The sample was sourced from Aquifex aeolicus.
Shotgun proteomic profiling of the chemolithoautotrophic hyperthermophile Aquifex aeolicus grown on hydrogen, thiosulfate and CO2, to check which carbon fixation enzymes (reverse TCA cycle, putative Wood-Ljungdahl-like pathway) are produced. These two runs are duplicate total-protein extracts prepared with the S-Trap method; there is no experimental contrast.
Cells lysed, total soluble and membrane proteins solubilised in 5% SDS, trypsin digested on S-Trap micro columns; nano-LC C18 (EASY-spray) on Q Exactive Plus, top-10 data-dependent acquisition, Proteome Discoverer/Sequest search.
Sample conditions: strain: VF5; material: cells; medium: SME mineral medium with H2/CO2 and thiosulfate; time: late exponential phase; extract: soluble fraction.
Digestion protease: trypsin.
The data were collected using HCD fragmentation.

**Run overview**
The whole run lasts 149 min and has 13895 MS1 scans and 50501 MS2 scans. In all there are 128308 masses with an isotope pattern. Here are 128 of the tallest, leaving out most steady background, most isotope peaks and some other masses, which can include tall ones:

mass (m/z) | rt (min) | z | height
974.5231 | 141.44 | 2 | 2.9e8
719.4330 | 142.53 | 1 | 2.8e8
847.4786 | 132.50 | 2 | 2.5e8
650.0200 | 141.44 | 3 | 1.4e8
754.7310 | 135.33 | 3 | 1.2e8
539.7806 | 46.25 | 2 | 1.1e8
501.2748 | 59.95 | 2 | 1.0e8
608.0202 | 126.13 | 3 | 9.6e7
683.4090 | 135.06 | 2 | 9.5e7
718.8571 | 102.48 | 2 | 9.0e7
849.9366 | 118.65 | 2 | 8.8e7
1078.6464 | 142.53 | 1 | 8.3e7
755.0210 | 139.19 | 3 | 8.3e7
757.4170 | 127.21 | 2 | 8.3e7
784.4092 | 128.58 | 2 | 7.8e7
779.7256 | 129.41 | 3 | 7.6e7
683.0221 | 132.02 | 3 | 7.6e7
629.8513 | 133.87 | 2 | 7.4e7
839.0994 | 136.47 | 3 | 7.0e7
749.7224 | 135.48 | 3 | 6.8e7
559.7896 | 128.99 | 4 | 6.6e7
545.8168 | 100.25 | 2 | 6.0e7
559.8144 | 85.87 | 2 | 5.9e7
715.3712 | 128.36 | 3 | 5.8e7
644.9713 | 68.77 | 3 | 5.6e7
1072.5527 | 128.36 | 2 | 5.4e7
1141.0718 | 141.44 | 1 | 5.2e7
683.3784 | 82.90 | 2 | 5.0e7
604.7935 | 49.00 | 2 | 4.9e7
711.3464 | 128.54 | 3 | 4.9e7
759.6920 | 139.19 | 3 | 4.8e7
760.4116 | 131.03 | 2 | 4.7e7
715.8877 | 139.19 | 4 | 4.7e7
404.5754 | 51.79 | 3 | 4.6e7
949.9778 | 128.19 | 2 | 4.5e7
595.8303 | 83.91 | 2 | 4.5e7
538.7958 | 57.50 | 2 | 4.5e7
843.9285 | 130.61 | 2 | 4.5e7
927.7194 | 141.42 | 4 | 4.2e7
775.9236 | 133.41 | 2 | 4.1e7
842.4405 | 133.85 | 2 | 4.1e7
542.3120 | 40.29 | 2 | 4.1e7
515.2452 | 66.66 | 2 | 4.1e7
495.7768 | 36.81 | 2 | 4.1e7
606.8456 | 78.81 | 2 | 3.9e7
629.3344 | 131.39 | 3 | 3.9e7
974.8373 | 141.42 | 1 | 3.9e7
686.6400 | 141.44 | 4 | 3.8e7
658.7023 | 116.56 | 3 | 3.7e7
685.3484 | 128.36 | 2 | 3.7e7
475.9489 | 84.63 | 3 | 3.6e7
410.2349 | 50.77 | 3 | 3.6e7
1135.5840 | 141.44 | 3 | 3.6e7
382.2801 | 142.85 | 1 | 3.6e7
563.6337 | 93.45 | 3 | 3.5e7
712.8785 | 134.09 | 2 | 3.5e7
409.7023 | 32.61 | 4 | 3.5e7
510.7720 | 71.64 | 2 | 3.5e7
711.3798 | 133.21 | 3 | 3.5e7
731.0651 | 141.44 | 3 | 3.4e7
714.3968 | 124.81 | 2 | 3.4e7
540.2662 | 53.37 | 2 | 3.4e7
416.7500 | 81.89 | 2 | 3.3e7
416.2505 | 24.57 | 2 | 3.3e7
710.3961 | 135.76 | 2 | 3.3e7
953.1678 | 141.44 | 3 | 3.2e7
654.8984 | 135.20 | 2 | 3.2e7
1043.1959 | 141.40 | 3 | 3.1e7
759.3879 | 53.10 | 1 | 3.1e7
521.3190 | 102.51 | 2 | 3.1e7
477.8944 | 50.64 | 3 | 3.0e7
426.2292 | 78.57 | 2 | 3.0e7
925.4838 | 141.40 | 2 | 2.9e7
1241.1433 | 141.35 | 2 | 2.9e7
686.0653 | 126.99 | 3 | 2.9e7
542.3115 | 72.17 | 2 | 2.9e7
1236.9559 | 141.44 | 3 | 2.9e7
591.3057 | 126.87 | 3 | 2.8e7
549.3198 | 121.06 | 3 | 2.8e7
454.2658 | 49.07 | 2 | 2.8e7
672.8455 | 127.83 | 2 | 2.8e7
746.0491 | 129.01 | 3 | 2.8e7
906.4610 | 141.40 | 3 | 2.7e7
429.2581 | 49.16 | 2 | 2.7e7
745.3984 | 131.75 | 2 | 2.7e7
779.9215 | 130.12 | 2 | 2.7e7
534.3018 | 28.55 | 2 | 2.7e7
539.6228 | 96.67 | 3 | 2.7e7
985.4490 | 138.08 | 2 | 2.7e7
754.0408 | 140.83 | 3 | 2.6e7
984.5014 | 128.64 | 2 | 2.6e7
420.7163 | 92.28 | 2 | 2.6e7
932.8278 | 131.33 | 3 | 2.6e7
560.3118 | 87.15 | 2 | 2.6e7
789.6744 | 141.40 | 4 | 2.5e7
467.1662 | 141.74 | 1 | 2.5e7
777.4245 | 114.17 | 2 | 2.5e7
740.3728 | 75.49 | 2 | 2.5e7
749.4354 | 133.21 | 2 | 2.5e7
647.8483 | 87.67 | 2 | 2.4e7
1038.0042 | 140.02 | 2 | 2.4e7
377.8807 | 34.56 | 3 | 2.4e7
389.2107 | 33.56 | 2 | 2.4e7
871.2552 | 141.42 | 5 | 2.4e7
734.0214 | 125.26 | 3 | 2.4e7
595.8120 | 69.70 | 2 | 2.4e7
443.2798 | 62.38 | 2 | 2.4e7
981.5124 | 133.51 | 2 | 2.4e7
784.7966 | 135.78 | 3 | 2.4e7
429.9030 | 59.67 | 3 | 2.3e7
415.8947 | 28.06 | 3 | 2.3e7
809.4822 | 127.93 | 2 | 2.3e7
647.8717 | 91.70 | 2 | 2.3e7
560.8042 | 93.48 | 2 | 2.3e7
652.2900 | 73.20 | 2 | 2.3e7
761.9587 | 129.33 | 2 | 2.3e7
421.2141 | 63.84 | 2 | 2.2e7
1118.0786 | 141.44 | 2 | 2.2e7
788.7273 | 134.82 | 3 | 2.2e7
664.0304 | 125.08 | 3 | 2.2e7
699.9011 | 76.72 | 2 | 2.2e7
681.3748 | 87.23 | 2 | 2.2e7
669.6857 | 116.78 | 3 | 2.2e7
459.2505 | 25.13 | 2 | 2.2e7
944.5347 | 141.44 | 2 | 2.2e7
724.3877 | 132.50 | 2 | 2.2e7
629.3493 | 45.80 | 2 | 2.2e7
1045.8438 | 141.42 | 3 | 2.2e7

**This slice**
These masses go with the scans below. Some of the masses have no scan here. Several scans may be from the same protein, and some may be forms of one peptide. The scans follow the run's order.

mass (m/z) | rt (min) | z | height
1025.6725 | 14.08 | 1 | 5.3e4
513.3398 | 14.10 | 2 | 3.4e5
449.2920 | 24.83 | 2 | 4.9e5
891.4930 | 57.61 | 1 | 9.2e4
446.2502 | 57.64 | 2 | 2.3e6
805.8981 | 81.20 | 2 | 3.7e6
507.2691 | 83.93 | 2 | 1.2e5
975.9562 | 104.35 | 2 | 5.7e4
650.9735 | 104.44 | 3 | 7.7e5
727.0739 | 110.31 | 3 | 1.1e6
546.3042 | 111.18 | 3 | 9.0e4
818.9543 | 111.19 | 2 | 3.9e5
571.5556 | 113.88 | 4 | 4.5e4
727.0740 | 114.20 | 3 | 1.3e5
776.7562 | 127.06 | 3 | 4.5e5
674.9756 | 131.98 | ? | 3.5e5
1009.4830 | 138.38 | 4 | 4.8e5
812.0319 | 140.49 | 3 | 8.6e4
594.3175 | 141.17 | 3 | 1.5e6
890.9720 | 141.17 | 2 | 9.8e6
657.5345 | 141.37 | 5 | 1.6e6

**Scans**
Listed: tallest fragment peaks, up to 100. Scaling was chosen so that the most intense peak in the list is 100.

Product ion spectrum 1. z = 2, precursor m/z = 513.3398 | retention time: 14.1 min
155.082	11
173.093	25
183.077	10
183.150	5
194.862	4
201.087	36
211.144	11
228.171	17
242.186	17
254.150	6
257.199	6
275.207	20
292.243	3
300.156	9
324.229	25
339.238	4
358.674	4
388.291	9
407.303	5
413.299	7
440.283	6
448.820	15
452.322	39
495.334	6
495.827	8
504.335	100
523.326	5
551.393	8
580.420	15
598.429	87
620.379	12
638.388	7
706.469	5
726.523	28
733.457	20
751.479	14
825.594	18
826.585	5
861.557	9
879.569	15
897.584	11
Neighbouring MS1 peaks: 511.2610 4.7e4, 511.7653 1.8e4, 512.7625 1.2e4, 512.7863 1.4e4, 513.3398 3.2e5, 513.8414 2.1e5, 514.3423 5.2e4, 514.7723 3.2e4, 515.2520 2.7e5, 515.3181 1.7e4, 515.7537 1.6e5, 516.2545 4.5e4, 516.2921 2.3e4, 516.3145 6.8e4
Putative peptide: EAVKPILKK (high, 99%)
From: HdrB1 (hdrB1, A0A193BL08)
Assigned peaks: 173.093 (a2) | 183.077 (b2-H2O) | 183.150 (int(PI-CO)) | 201.087 (b2) | 211.144 (int(PI)) | 228.171 (int(VK)) | 242.186 (int(LK)) | 254.150 (b5-H2O++) | 257.199 (y2-H2O) | 275.207 (y2) | 300.156 (b3) | 324.229 (int(PIL)) | 339.238 (int(KPI)) | 388.291 (y3) | 413.299 (y7++) | 440.283 (b8++) | 448.820 (y8++) | 452.322 (int(KPIL)) | 504.335 (p-H2O++) | 598.429 (y5) | 620.379 (b6-H2O) | 638.388 (b6) | 726.523 (y6) | 733.457 (b7-H2O) | 751.479 (b7) | 825.594 (y7) | 861.557 (b8-H2O) | 879.569 (b8)

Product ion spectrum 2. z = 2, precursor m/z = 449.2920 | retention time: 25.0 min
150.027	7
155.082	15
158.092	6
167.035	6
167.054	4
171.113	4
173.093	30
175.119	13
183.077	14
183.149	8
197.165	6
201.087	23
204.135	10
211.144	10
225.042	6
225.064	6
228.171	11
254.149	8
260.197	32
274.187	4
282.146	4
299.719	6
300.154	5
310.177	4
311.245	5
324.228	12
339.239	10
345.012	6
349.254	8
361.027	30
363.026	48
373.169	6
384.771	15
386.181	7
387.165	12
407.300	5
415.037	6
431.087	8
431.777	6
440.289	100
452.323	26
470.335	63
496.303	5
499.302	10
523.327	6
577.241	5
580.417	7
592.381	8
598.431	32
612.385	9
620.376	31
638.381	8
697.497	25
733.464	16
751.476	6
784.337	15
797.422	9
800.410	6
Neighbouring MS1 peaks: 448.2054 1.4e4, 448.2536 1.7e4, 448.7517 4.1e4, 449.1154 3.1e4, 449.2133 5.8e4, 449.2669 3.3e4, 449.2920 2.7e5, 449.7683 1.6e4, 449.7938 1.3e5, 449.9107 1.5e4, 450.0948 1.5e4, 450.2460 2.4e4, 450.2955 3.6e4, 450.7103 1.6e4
Against scan 1, the neutral mass is about 128.10 Da lighter. The peaks in common include that scan's b2, b3, b6 and b7. Shifted by that mass, divided by the ion's charge: scan 1's y3 to 260.197 (y2 here), y5 to 470.335 (y4 here), y6 to 598.431 (y5 here), y7 to 697.497 (y6 here), y7++ to 349.254 (y6++ here).
Putative peptide: EAVKPILK (high, 99%)
From: HdrB1 (hdrB1, A0A193BL08)
Assigned peaks: 171.113 (int(AV)) | 173.093 (a2) | 183.077 (b2-H2O) | 183.149 (int(PI-CO)) | 201.087 (b2) | 211.144 (int(PI)) | 228.171 (int(VK)) | 254.149 (b5-H2O++) | 260.197 (y2) | 282.146 (b3-H2O) | 299.719 (y5++) | 300.154 (b3) | 324.228 (int(PIL)) | 339.239 (int(KPI)) | 349.254 (y6++) | 384.771 (y7++) | 440.289 (p-H2O++) | 452.323 (y4-H2O) | 470.335 (y4) | 598.431 (y5) | 620.376 (b6-H2O) | 638.381 (b6) | 697.497 (y6) | 733.464 (b7-H2O) | 751.476 (b7)

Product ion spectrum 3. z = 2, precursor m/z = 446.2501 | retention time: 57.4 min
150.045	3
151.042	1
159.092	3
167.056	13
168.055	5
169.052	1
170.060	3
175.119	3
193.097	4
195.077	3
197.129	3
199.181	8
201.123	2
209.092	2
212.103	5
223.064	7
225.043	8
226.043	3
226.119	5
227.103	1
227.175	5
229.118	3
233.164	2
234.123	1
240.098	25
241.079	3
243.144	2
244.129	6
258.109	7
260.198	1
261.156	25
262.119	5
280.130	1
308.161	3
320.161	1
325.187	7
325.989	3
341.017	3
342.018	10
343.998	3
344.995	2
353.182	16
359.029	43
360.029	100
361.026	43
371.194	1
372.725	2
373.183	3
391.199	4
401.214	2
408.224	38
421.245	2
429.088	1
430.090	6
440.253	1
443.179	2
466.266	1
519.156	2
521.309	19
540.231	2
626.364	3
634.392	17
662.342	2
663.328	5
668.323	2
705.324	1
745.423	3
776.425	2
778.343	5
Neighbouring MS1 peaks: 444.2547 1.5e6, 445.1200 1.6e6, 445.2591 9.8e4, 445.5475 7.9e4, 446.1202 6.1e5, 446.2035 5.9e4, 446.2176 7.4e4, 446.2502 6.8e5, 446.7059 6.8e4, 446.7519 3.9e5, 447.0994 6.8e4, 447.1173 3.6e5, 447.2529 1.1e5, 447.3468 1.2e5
Putative peptide: EQLIFNK (high, 98%)
From: HdrB1 (hdrB1, A0A193BL08)
Assigned peaks: 240.098 (b2-H2O) | 241.079 (b2-NH3) | 243.144 (y2-H2O) | 244.129 (y2-NH3) | 258.109 (b2) | 261.156 (y2) | 353.182 (b3-H2O) | 371.194 (b3) | 391.199 (y3-NH3) | 408.224 (y3) | 466.266 (b4-H2O) | 521.309 (y4) | 634.392 (y5) | 745.423 (y6-NH3)

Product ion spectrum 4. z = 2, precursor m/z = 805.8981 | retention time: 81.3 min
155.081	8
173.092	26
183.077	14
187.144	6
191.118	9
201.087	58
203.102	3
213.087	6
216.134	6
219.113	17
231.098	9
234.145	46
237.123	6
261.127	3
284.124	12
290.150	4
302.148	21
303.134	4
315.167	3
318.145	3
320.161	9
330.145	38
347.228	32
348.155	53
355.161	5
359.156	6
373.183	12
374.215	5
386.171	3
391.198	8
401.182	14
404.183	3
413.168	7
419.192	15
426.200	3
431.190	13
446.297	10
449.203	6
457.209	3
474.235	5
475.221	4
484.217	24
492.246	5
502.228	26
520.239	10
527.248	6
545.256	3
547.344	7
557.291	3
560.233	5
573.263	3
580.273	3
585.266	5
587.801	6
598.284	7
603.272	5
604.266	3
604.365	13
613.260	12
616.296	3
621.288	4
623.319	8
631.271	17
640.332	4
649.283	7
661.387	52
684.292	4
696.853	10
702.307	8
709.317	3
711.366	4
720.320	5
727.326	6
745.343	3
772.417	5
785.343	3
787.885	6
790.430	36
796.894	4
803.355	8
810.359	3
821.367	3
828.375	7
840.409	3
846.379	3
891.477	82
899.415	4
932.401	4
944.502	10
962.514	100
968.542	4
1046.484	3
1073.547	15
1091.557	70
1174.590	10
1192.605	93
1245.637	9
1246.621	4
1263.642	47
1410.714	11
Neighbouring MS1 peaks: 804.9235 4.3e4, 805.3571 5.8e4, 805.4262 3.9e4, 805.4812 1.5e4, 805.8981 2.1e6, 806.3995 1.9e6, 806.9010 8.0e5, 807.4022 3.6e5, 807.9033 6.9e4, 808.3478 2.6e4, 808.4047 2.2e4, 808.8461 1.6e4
Putative peptide: EAFATEATEGGTVISK (high, 99%)
From: Oxaloacetate decarboxylase alpha chain (oadA, O67544)
Assigned peaks: 173.092 (a2) | 183.077 (b2-H2O) | 191.118 (int(AF-CO)) | 201.087 (b2) | 203.102 (int(TE-CO)) | 213.087 (int(TE-H2O)) | 216.134 (y2-H2O) | 219.113 (int(AF)) | 231.098 (int(TE)) | 234.145 (y2) | 290.150 (int(AFA)) | 315.167 (int(GGTV)) | 320.161 (a3) | 330.145 (b3-H2O) | 347.228 (y3) | 348.155 (b3) | 359.156 (int(ATEG)) | 391.198 (a4) | 401.182 (b4-H2O) | 419.192 (b4) | 446.297 (y4) | 449.203 (int(FATE)) | 492.246 (a5) | 502.228 (b5-H2O) | 520.239 (b5) | 547.344 (y5) | 587.801 (y12-H2O++) | 604.365 (y6) | 621.288 (a6) | 623.319 (y13-H2O++) | 631.271 (b6-H2O) | 649.283 (b6) | 661.387 (y7) | 696.853 (y14-H2O++) | 702.307 (b7-H2O) | 720.320 (b7) | 772.417 (y8-H2O) | 790.430 (y8) | 796.894 (p-H2O++) | 803.355 (b8-H2O) | 821.367 (b8) | 891.477 (y9) | 932.401 (b9-H2O) | 944.502 (y10-H2O) | 962.514 (y10) | 1073.547 (y11-H2O) | 1091.557 (y11) | 1174.590 (y12-H2O) | 1192.605 (y12) | 1245.637 (y13-H2O) | 1246.621 (y13-NH3) | 1263.642 (y13) | 1410.714 (y14)

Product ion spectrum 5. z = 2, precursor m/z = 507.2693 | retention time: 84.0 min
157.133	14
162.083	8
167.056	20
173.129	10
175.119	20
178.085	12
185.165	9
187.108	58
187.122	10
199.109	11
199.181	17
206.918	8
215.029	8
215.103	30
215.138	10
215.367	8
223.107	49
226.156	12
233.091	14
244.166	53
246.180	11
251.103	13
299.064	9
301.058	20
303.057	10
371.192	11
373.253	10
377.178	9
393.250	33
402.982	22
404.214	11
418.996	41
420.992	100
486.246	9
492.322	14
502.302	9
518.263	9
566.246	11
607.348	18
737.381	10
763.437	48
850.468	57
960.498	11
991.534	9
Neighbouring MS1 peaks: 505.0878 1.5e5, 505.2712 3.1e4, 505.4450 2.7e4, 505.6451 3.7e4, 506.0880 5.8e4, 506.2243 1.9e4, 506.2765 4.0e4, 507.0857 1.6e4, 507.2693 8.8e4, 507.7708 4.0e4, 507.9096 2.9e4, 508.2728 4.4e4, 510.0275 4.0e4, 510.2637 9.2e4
Putative peptide: YSGVDVFVK (high, 99%)
From: Nitrate reductase narB (narB, O66590)
Assigned peaks: 223.107 (a2) | 233.091 (b2-H2O) | 246.180 (y2) | 251.103 (b2) | 371.192 (int(GVDV)) | 393.250 (y3) | 492.322 (y4) | 607.348 (y5) | 763.437 (y7) | 850.468 (y8)

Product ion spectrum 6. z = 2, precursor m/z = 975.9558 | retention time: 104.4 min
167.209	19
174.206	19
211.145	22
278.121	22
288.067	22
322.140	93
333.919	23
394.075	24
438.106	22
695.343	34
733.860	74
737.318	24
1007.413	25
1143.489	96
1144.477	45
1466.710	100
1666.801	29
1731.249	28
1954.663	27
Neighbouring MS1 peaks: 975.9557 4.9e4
Putative peptide: TGYYPLIHC(cam)GTSFGSYK (fairly high, 90%)
From: HdrB1 (hdrB1, A0A193BL08)
Assigned peaks: 211.145 (int(PL)) | 322.140 (b3) | 695.343 (b6) | 733.860 (y13++) | 1143.489 (y10) | 1466.710 (y13)

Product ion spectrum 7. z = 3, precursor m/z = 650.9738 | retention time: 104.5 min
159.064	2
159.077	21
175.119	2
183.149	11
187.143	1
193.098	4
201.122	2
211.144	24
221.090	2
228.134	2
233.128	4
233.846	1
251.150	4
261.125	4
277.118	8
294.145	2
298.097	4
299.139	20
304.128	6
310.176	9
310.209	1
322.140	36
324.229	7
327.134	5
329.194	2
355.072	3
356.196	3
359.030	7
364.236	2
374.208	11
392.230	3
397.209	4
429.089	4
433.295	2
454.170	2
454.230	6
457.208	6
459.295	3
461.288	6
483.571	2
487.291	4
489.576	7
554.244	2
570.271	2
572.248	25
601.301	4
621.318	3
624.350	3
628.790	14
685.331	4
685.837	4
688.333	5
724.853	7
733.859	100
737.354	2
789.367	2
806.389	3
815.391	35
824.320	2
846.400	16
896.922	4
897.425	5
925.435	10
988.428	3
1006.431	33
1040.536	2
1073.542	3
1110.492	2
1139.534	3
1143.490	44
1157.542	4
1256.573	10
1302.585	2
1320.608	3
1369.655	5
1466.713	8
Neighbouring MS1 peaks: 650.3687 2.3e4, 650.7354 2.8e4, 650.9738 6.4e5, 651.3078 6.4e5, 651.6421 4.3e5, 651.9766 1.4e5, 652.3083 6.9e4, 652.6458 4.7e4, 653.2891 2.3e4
Same neutral mass as scan 6, at another charge and at about the same time. The peaks in common include scan 6's b3, y10, y13 and y13++.
Putative peptide: TGYYPLIHC(cam)GTSFGSYK (high, 99%)
From: HdrB1 (hdrB1, A0A193BL08)
Assigned peaks: 159.077 (b2) | 183.149 (int(PL-CO)) | 193.098 (int(GY-CO)) | 211.144 (int(PL)) | 221.090 (int(GY)) | 233.128 (int(YP-CO)) | 251.150 (int(IH)) | 261.125 (int(YP)) | 294.145 (a3) | 298.097 (int(HC(cam))) | 299.139 (int(YY-CO)) | 304.128 (b3-H2O) | 310.176 (y2) | 322.140 (b3) | 324.229 (int(PLI)) | 327.134 (int(YY)) | 364.236 (int(LIH)) | 374.208 (int(YPL)) | 397.209 (y3) | 454.230 (y4) | 461.288 (int(PLIH)) | 487.291 (int(YPLI)) | 572.248 (y10++) | 601.301 (y5) | 621.318 (int(PLIHC(cam))) | 628.790 (y11++) | 685.331 (y12++) | 685.837 (y12++ M+1) | 688.333 (y6) | 724.853 (y13-H2O++) | 733.859 (y13++) | 806.389 (y14-H2O++) | 815.391 (y14++) | 846.400 (y8) | 896.922 (y15++) | 897.425 (y15++ M+1) | 925.435 (y16++) | 988.428 (y9-H2O) | 1006.431 (y9) | 1143.490 (y10) | 1256.573 (y11) | 1369.655 (y12) | 1466.713 (y13)

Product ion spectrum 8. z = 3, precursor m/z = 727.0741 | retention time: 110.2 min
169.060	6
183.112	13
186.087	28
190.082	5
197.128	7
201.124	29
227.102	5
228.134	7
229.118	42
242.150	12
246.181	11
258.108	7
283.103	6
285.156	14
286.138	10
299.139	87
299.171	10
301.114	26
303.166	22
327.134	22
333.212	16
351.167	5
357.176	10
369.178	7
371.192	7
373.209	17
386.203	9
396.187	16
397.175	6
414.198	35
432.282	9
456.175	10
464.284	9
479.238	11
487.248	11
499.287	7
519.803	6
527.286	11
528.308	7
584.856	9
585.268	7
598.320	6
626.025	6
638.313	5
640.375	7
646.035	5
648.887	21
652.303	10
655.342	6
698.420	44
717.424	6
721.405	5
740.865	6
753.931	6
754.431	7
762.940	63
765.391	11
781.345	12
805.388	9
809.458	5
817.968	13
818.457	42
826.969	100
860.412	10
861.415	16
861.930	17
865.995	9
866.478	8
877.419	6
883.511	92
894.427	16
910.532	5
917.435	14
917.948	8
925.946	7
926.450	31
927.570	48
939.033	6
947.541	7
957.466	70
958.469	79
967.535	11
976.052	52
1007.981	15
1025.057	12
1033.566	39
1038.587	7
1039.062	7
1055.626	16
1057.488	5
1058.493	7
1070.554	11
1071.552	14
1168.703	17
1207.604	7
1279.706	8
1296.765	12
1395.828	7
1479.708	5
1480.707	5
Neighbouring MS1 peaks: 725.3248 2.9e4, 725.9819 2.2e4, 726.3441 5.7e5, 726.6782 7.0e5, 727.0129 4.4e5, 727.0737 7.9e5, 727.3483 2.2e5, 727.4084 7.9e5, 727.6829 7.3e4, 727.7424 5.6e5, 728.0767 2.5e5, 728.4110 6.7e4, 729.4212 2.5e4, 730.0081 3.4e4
Putative peptide: LDGQLQEVQLQPIREVSVK (high, 99%)
From: Oxaloacetate decarboxylase alpha chain (oadA, O67544)
Assigned peaks: 186.087 (int(GQ)) | 201.124 (a2) | 228.134 (int(VQ)) | 229.118 (b2) | 242.150 (int(QL)) | 246.181 (y2) | 258.108 (int(QE)) | 286.138 (b3) | 299.171 (int(GQL)) | 301.114 (int(DGQ)) | 333.212 (y3) | 357.176 (int(QEV)) | 371.192 (int(LQE)) | 386.203 (a4) | 396.187 (b4-H2O) | 397.175 (b4-NH3) | 414.198 (b4) | 432.282 (y4) | 464.284 (y8++) | 499.287 (a5) | 519.803 (y9-NH3++) | 527.286 (b5) | 528.308 (y9++) | 584.856 (y10++) | 638.313 (b6-NH3) | 640.375 (y11-NH3++) | 648.887 (y11++) | 655.342 (b6) | 698.420 (y12++) | 717.424 (y6) | 721.405 (p-NH3+++) | 753.931 (y13-H2O++) | 754.431 (y13-NH3++) | 762.940 (y13++) | 817.968 (y14-H2O++) | 818.457 (y14-NH3++) | 826.969 (y14++) | 883.511 (y15++) | 910.532 (y8-NH3) | 927.570 (y8) | 939.033 (y16-NH3++) | 947.541 (y16++) | 976.052 (y17++) | 1025.057 (y18-NH3++) | 1033.566 (y18++) | 1038.587 (y9-NH3) | 1055.626 (y9) | 1168.703 (y10) | 1296.765 (y11) | 1395.828 (y12)
Likely co-fragmented peptide: YYELENSAHLPPFENPEK [z=3] - 327.134 (b2) | 373.209 (y3) | 456.175 (b3) | 487.248 (y4) | 860.412 (y7) | 957.466 (y8) | 1070.554 (y9) | 1207.604 (y10)

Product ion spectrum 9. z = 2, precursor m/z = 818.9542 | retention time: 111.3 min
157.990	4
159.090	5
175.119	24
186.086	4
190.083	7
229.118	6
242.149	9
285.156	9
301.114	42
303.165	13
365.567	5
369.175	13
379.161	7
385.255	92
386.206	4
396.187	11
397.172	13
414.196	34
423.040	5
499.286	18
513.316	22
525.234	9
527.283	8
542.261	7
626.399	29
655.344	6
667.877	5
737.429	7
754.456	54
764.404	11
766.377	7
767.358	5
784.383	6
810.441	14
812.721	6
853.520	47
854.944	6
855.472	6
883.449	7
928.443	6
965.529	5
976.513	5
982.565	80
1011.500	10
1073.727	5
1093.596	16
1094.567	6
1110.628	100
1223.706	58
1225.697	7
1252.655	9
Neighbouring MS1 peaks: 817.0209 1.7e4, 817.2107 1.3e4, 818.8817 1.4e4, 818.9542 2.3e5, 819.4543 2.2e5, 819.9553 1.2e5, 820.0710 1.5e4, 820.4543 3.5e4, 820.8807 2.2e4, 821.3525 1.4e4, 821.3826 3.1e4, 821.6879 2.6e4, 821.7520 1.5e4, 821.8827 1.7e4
Relative to scan 8, the neutral mass is about 542.31 Da lighter. The peaks in common include scan 8's b2, b4, b5 and b6. Shifted by that mass: that scan's y6 to 175.119 (y1 here), y8 to 385.255 (y3 here), y9 to 513.316 (y4 here), y10 to 626.399 (y5 here), y11 to 754.456 (y6 here).
Putative peptide: LDGQLQEVQLQPIR (high, 99%)
From: Oxaloacetate decarboxylase alpha chain (oadA, O67544)
Assigned peaks: 175.119 (y1) | 186.086 (int(GQ)) | 229.118 (b2) | 242.149 (int(QL)) | 301.114 (int(DGQ)) | 385.255 (y3) | 386.206 (a4) | 396.187 (b4-H2O) | 397.172 (b4-NH3) | 414.196 (b4) | 499.286 (a5) | 513.316 (y4) | 527.283 (b5) | 626.399 (y5) | 655.344 (b6) | 667.877 (y11-NH3++) | 737.429 (y6-NH3) | 754.456 (y6) | 766.377 (b7-H2O) | 767.358 (b7-NH3) | 784.383 (b7) | 810.441 (p-NH3++) | 853.520 (y7) | 883.449 (b8) | 965.529 (y8-NH3) | 982.565 (y8) | 1011.500 (b9) | 1093.596 (y9-NH3) | 1110.628 (y9) | 1223.706 (y10) | 1252.655 (b11)

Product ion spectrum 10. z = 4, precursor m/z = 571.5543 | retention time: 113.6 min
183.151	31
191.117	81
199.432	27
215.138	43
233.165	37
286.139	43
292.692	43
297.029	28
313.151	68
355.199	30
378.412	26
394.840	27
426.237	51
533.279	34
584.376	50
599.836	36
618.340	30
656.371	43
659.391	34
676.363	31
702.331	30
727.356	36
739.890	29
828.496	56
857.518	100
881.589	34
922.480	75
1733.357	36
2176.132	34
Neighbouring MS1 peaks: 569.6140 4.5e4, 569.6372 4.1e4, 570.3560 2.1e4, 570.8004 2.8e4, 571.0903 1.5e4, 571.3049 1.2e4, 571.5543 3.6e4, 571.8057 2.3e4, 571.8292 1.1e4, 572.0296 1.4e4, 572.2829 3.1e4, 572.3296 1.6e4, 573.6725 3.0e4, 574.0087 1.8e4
Putative peptide: SKSPYLMYPEKEPFPILNK with an M+2 precursor (low, 60%)
From: HdrB1 (hdrB1, A0A193BL08), if the peptide is right
Assigned peaks: 286.139 (b3-NH3) | 292.692 (y5++) | 355.199 (int(PEK)) | 584.376 (y5) | 656.371 (y11++) | 676.363 (b6) | 727.356 (b12++) | 828.496 (y7) | 2176.132 (y18-H2O)

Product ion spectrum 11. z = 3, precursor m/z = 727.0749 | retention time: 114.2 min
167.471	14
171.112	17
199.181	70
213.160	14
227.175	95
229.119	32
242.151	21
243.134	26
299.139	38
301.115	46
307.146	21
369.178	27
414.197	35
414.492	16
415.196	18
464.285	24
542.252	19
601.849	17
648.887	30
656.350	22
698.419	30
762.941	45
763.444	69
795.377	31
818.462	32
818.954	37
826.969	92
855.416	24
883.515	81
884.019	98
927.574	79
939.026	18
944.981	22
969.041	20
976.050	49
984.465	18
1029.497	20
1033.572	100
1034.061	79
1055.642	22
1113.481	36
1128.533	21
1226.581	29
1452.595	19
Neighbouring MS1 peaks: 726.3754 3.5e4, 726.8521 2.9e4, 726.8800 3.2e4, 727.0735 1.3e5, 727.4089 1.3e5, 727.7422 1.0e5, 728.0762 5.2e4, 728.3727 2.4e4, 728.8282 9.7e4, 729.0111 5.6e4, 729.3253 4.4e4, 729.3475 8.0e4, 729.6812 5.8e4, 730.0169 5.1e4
The same precursor as scan 8, but 4 min later. The peaks in common include that scan's y8++, y11++, y12++, y13++, y14++, y15++, y17++ and y18++.
Putative peptide: LDGQLQEVQLQPIREVSVK (fairly high, 90%)
From: Oxaloacetate decarboxylase alpha chain (oadA, O67544)
Assigned peaks: 229.119 (b2) | 301.115 (int(DGQ)) | 414.197 (b4) | 464.285 (y8++) | 648.887 (y11++) | 698.419 (y12++) | 762.941 (y13++) | 763.444 (y13++ M+1) | 818.462 (y14-NH3++) | 826.969 (y14++) | 883.515 (y15++) | 884.019 (y15++ M+1) | 927.574 (y8) | 939.026 (y16-NH3++) | 976.050 (y17++) | 1033.572 (y18++)

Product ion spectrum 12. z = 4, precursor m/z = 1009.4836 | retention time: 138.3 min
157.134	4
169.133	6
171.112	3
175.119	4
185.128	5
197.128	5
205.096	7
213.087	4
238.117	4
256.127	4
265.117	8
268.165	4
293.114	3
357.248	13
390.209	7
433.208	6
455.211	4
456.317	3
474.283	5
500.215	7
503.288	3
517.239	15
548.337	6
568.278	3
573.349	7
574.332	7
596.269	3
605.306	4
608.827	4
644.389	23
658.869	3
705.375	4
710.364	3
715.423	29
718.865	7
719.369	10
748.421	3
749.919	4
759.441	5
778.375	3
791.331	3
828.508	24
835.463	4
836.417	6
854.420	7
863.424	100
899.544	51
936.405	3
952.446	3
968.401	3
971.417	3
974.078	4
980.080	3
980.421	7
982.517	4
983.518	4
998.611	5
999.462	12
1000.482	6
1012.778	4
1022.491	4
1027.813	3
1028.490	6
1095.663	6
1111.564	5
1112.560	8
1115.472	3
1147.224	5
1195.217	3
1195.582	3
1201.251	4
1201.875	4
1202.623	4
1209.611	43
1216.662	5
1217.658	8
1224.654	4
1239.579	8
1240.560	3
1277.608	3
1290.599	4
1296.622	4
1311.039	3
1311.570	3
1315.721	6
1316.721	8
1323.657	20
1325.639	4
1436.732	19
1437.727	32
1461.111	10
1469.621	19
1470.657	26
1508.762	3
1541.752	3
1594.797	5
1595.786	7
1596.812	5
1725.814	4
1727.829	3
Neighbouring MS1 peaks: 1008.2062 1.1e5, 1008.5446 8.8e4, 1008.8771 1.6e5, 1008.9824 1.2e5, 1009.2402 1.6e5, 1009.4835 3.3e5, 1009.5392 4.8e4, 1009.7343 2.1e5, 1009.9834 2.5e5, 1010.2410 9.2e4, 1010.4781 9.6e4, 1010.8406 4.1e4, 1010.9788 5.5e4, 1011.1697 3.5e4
Putative peptide: FGLDYLNEPHQTSC(cam)TAWNYHGSGTSNPVALAAVWLR with an M+2 precursor (fairly high, 90%)
From: HdrB1 (hdrB1, A0A193BL08)
Assigned peaks: 175.119 (y1) | 205.096 (b2) | 268.165 (int(PVA)) | 433.208 (b4) | 474.283 (y3) | 548.337 (y10++) | 568.278 (a5) | 573.349 (y4) | 596.269 (b5) | 644.389 (y5) | 715.423 (y6) | 828.508 (y7) | 899.544 (y8) | 952.446 (b8) | 980.080 (b26+++) | 980.421 (b26+++ M+1) | 998.611 (y9) | 1095.663 (y10) | 1461.111 (b26-NH3++) | 1469.621 (b26++)

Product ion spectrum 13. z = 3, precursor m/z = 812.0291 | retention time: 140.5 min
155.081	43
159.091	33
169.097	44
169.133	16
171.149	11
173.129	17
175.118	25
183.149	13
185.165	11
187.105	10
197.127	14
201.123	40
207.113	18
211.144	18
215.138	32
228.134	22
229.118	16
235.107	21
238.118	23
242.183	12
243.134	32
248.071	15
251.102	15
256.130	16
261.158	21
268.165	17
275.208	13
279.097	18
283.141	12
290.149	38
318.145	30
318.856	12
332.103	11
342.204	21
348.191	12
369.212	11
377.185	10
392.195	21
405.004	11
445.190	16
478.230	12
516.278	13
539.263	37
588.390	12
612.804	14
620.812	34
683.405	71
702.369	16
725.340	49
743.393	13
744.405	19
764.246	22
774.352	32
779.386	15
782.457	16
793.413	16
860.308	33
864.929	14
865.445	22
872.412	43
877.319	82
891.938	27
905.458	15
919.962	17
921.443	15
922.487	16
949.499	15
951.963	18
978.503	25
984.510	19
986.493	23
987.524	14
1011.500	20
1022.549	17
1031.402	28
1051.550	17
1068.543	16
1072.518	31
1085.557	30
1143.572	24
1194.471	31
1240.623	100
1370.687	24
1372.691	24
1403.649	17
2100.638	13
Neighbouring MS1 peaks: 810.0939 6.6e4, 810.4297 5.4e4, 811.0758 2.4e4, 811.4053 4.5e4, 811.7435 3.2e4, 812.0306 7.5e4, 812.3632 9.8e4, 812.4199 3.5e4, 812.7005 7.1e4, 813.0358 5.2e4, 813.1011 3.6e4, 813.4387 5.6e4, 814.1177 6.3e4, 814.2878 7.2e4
Putative peptide: SC(cam)GQC(cam)GNIPGYPASIFWFMNK (high, 99%)
From: HdrB1 (hdrB1, A0A193BL08)
Assigned peaks: 159.091 (imm. W) | 238.118 (int(PAS-H2O)) | 248.071 (b2) | 256.130 (int(PAS)) | 261.158 (y2) | 268.165 (int(IPG)) | 318.145 (int(PGY)) | 332.103 (int(C(cam)GN)) | 348.191 (int(SIF)) | 369.212 (int(PASI)) | 392.195 (y3) | 516.278 (int(PASIF)) | 539.263 (y4) | 620.812 (y10++) | 725.340 (y5) | 764.246 (b7) | 779.386 (y13++) | 860.308 (b8-NH3) | 872.412 (y6) | 877.319 (b8) | 921.443 (y16++) | 1031.402 (b10) | 1072.518 (y8) | 1143.572 (y9) | 1194.471 (b11) | 1240.623 (y10)

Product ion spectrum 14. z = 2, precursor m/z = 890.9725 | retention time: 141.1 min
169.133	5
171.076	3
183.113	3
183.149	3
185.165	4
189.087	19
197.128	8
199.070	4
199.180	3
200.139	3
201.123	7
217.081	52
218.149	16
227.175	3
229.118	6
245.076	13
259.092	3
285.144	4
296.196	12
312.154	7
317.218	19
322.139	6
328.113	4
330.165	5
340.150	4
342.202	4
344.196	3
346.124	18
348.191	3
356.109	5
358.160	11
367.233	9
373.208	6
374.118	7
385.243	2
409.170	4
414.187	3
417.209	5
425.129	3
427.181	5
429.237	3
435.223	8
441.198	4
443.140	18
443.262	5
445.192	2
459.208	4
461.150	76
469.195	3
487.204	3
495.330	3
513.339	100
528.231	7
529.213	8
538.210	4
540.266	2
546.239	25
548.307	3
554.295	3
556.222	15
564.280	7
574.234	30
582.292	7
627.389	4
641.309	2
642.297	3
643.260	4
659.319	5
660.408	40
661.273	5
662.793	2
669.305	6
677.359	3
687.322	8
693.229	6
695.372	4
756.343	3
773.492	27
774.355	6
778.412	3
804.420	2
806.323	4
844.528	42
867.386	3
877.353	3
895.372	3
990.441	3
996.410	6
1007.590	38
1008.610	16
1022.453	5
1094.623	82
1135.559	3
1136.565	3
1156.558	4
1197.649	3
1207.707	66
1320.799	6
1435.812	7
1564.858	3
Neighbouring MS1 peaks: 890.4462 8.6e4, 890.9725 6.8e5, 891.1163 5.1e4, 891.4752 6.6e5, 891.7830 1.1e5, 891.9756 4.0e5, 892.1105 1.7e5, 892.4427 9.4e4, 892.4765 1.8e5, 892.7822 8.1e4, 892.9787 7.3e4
Putative peptide: SEEDILSYALFPVVAK (high, 99%)
From: Oxaloacetate decarboxylase alpha chain (oadA, O67544)
Assigned peaks: 169.133 (int(PV-CO)) | 189.087 (a2) | 197.128 (int(PV)) | 199.070 (b2-H2O) | 199.180 (int(IL-CO)) | 200.139 (y2-H2O) | 201.123 (y2-NH3) | 217.081 (b2) | 218.149 (y2) | 227.175 (int(IL)) | 229.118 (int(DI)) | 245.076 (int(ED)) | 259.092 (int(EE)) | 296.196 (int(PVV)) | 317.218 (y3) | 322.139 (int(SYA)) | 328.113 (b3-H2O) | 340.150 (int(EDI-H2O)) | 342.202 (int(DIL)) | 344.196 (int(FPV)) | 346.124 (b3) | 348.191 (int(YAL)) | 356.109 (int(EED-H2O)) | 358.160 (int(EDI)) | 367.233 (int(PVVA)) | 374.118 (int(EED)) | 429.237 (int(DILS)) | 435.223 (int(LSYA)) | 443.140 (b4-H2O) | 443.262 (int(FPVV)) | 461.150 (b4) | 487.204 (int(EEDI)) | 513.339 (y5) | 546.239 (a5) | 556.222 (b5-H2O) | 574.234 (b5) | 659.319 (a6) | 660.408 (y6) | 669.305 (b6-H2O) | 687.322 (b6) | 756.343 (b7-H2O) | 773.492 (y7) | 774.355 (b7) | 844.528 (y8) | 990.441 (b9-H2O) | 1007.590 (y9) | 1094.623 (y10) | 1207.707 (y11) | 1320.799 (y12) | 1435.812 (y13) | 1564.858 (y14)

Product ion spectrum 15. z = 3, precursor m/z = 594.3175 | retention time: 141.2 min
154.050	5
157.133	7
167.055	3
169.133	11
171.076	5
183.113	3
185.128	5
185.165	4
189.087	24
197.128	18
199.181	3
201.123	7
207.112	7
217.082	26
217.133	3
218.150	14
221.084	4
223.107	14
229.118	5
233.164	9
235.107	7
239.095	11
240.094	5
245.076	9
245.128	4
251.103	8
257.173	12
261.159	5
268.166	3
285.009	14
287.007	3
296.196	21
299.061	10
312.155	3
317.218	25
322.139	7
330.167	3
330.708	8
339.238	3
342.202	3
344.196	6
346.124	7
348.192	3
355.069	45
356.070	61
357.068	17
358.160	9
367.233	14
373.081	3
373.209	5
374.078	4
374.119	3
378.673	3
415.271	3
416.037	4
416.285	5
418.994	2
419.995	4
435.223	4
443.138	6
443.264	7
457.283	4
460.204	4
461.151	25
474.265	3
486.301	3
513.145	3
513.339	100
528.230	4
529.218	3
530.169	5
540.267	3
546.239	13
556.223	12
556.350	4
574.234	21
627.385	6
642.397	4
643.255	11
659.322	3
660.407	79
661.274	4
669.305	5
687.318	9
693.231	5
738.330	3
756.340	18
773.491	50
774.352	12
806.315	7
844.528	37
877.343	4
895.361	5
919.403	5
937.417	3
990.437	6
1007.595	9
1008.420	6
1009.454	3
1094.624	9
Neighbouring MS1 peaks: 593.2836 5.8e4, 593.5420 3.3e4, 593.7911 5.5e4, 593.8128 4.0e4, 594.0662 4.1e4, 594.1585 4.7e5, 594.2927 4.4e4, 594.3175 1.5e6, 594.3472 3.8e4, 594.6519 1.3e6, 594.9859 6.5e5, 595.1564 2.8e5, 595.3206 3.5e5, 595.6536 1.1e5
The same neutral mass as scan 14, at another charge and at about the same time. Shared peaks include scan 14's y2, y3, y5, y6, y7, y8, y9 and y10.
Putative peptide: SEEDILSYALFPVVAK (high, 99%)
From: Oxaloacetate decarboxylase alpha chain (oadA, O67544)
Assigned peaks: 157.133 (int(AL-CO)) | 169.133 (int(PV-CO)) | 185.128 (int(AL)) | 189.087 (a2) | 197.128 (int(PV)) | 201.123 (y2-NH3) | 207.112 (int(YA-CO)) | 217.082 (b2) | 217.133 (int(FP-CO)) | 218.150 (y2) | 223.107 (int(SY-CO)) | 229.118 (int(DI)) | 233.164 (int(LF-CO)) | 235.107 (int(YA)) | 245.076 (int(ED)) | 245.128 (int(FP)) | 251.103 (int(SY)) | 257.173 (y5++) | 261.159 (int(LF)) | 296.196 (int(PVV)) | 317.218 (y3) | 322.139 (int(SYA)) | 330.708 (y6++) | 342.202 (int(DIL)) | 344.196 (int(FPV)) | 346.124 (b3) | 348.192 (int(YAL)) | 358.160 (int(EDI)) | 367.233 (int(PVVA)) | 374.119 (int(EED)) | 416.285 (y4) | 435.223 (int(LSYA)) | 443.138 (b4-H2O) | 443.264 (int(FPVV)) | 457.283 (int(LFPV)) | 461.151 (b4) | 513.339 (y5) | 546.239 (a5) | 556.223 (b5-H2O) | 574.234 (b5) | 659.322 (a6) | 660.407 (y6) | 669.305 (b6-H2O) | 687.318 (b6) | 756.340 (b7-H2O) | 773.491 (y7) | 774.352 (b7) | 844.528 (y8) | 919.403 (b8-H2O) | 937.417 (b8) | 990.437 (b9-H2O) | 1007.595 (y9) | 1094.624 (y10)

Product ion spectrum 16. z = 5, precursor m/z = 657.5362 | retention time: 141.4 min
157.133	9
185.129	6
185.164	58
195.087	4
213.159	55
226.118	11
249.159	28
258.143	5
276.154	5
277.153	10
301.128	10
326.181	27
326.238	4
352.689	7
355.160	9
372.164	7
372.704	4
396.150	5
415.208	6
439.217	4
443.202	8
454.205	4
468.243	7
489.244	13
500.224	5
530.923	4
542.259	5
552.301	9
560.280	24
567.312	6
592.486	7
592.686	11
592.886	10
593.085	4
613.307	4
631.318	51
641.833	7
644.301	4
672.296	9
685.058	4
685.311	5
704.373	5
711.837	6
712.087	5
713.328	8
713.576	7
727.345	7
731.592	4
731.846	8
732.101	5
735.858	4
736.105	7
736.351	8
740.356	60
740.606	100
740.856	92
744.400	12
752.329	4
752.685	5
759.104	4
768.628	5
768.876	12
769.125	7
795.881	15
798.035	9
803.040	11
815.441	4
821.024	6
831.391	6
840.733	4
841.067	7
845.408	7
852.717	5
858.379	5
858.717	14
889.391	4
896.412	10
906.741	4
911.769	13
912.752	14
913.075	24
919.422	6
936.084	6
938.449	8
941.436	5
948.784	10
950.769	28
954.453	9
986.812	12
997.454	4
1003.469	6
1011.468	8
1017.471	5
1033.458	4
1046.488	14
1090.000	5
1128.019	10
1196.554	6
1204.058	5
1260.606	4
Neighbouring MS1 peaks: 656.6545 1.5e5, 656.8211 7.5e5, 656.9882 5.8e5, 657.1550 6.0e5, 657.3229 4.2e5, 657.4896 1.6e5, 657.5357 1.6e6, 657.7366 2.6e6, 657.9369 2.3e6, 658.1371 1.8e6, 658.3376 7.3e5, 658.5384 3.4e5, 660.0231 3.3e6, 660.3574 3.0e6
Putative peptide: IVIPQEIVHYSEWVHAMRDEIADLYEK (high, 99%)
From: HdrB1 (hdrB1, A0A193BL08)
Assigned peaks: 185.164 (a2) | 213.159 (b2) | 258.143 (y2-H2O) | 276.154 (y2) | 326.238 (b3) | 355.160 (int(PQE)) | 439.217 (y3) | 468.243 (int(IPQE)) | 530.923 (y13+++) | 552.301 (y4) | 567.312 (int(PQEIV)) | 592.486 (y24^5) | 592.686 (y24^5 M+1) | 592.886 (y24^5 M+2) | 593.085 (y24^5 M+3) | 704.373 (int(PQEIVH)) | 727.345 (y12++) | 795.881 (y13++) | 798.035 (y19+++) | 845.408 (y14++) | 911.769 (y22+++) | 938.449 (y15++) | 954.453 (y23+++) | 986.812 (y24+++) | 1046.488 (y17++) | 1128.019 (y18++) | 1196.554 (y19++)
Likely co-fragmented peptide: YLEEHPEVFEYEEHKDKEDFAALISAAIAAYHGL [z=6] - 277.153 (b2) | 326.181 (y3) | 489.244 (y4) | 560.280 (y5) | 631.318 (y6) | 672.296 (b5) | 744.400 (y7) | 815.441 (y8) | 997.454 (b8)

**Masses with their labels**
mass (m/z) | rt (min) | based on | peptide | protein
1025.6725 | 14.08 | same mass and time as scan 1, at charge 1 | EAVKPILKK | hdrB1
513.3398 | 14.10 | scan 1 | EAVKPILKK | hdrB1
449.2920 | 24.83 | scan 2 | EAVKPILK | hdrB1
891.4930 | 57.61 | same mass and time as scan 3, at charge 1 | EQLIFNK | hdrB1
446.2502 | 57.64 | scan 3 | EQLIFNK | hdrB1
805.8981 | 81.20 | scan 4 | EAFATEATEGGTVISK | oadA
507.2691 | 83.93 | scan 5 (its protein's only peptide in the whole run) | YSGVDVFVK | narB (rests on one peptide)
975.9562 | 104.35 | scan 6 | TGYYPLIHC(cam)GTSFGSYK | hdrB1
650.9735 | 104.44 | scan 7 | TGYYPLIHC(cam)GTSFGSYK | hdrB1
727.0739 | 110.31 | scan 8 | LDGQLQEVQLQPIREVSVK | oadA
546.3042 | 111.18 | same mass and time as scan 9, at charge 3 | LDGQLQEVQLQPIR | oadA
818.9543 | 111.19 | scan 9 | LDGQLQEVQLQPIR | oadA
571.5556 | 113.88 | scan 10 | SKSPYLMYPEKEPFPILNK with an M+2 precursor (uncertain) | hdrB1, if the peptide is right
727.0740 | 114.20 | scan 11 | LDGQLQEVQLQPIREVSVK | oadA
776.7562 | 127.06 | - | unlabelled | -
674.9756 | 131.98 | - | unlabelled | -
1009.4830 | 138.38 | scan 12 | FGLDYLNEPHQTSC(cam)TAWNYHGSGTSNPVALAAVWLR with an M+2 precursor | hdrB1
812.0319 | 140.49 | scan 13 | SC(cam)GQC(cam)GNIPGYPASIFWFMNK | hdrB1
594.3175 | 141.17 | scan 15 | SEEDILSYALFPVVAK | oadA
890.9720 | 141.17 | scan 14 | SEEDILSYALFPVVAK | oadA
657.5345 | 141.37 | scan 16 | IVIPQEIVHYSEWVHAMRDEIADLYEK | hdrB1

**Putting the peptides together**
- Scans 1, 2, 3, 6, 7, 12, 13 and 16: 7 peptides of HdrB1 (hdrB1, A0A193BL08). These scans cover residues 77-133, 141-157, 161-167, 171-179 and 189-215 of its 446 residues. Scan 10 may belong here too.
- Scans 4, 8, 9, 11, 14 and 15: 4 peptides of Oxaloacetate decarboxylase alpha chain (oadA, O67544). These scans cover residues 423-438 and 503-537 of its 620 residues.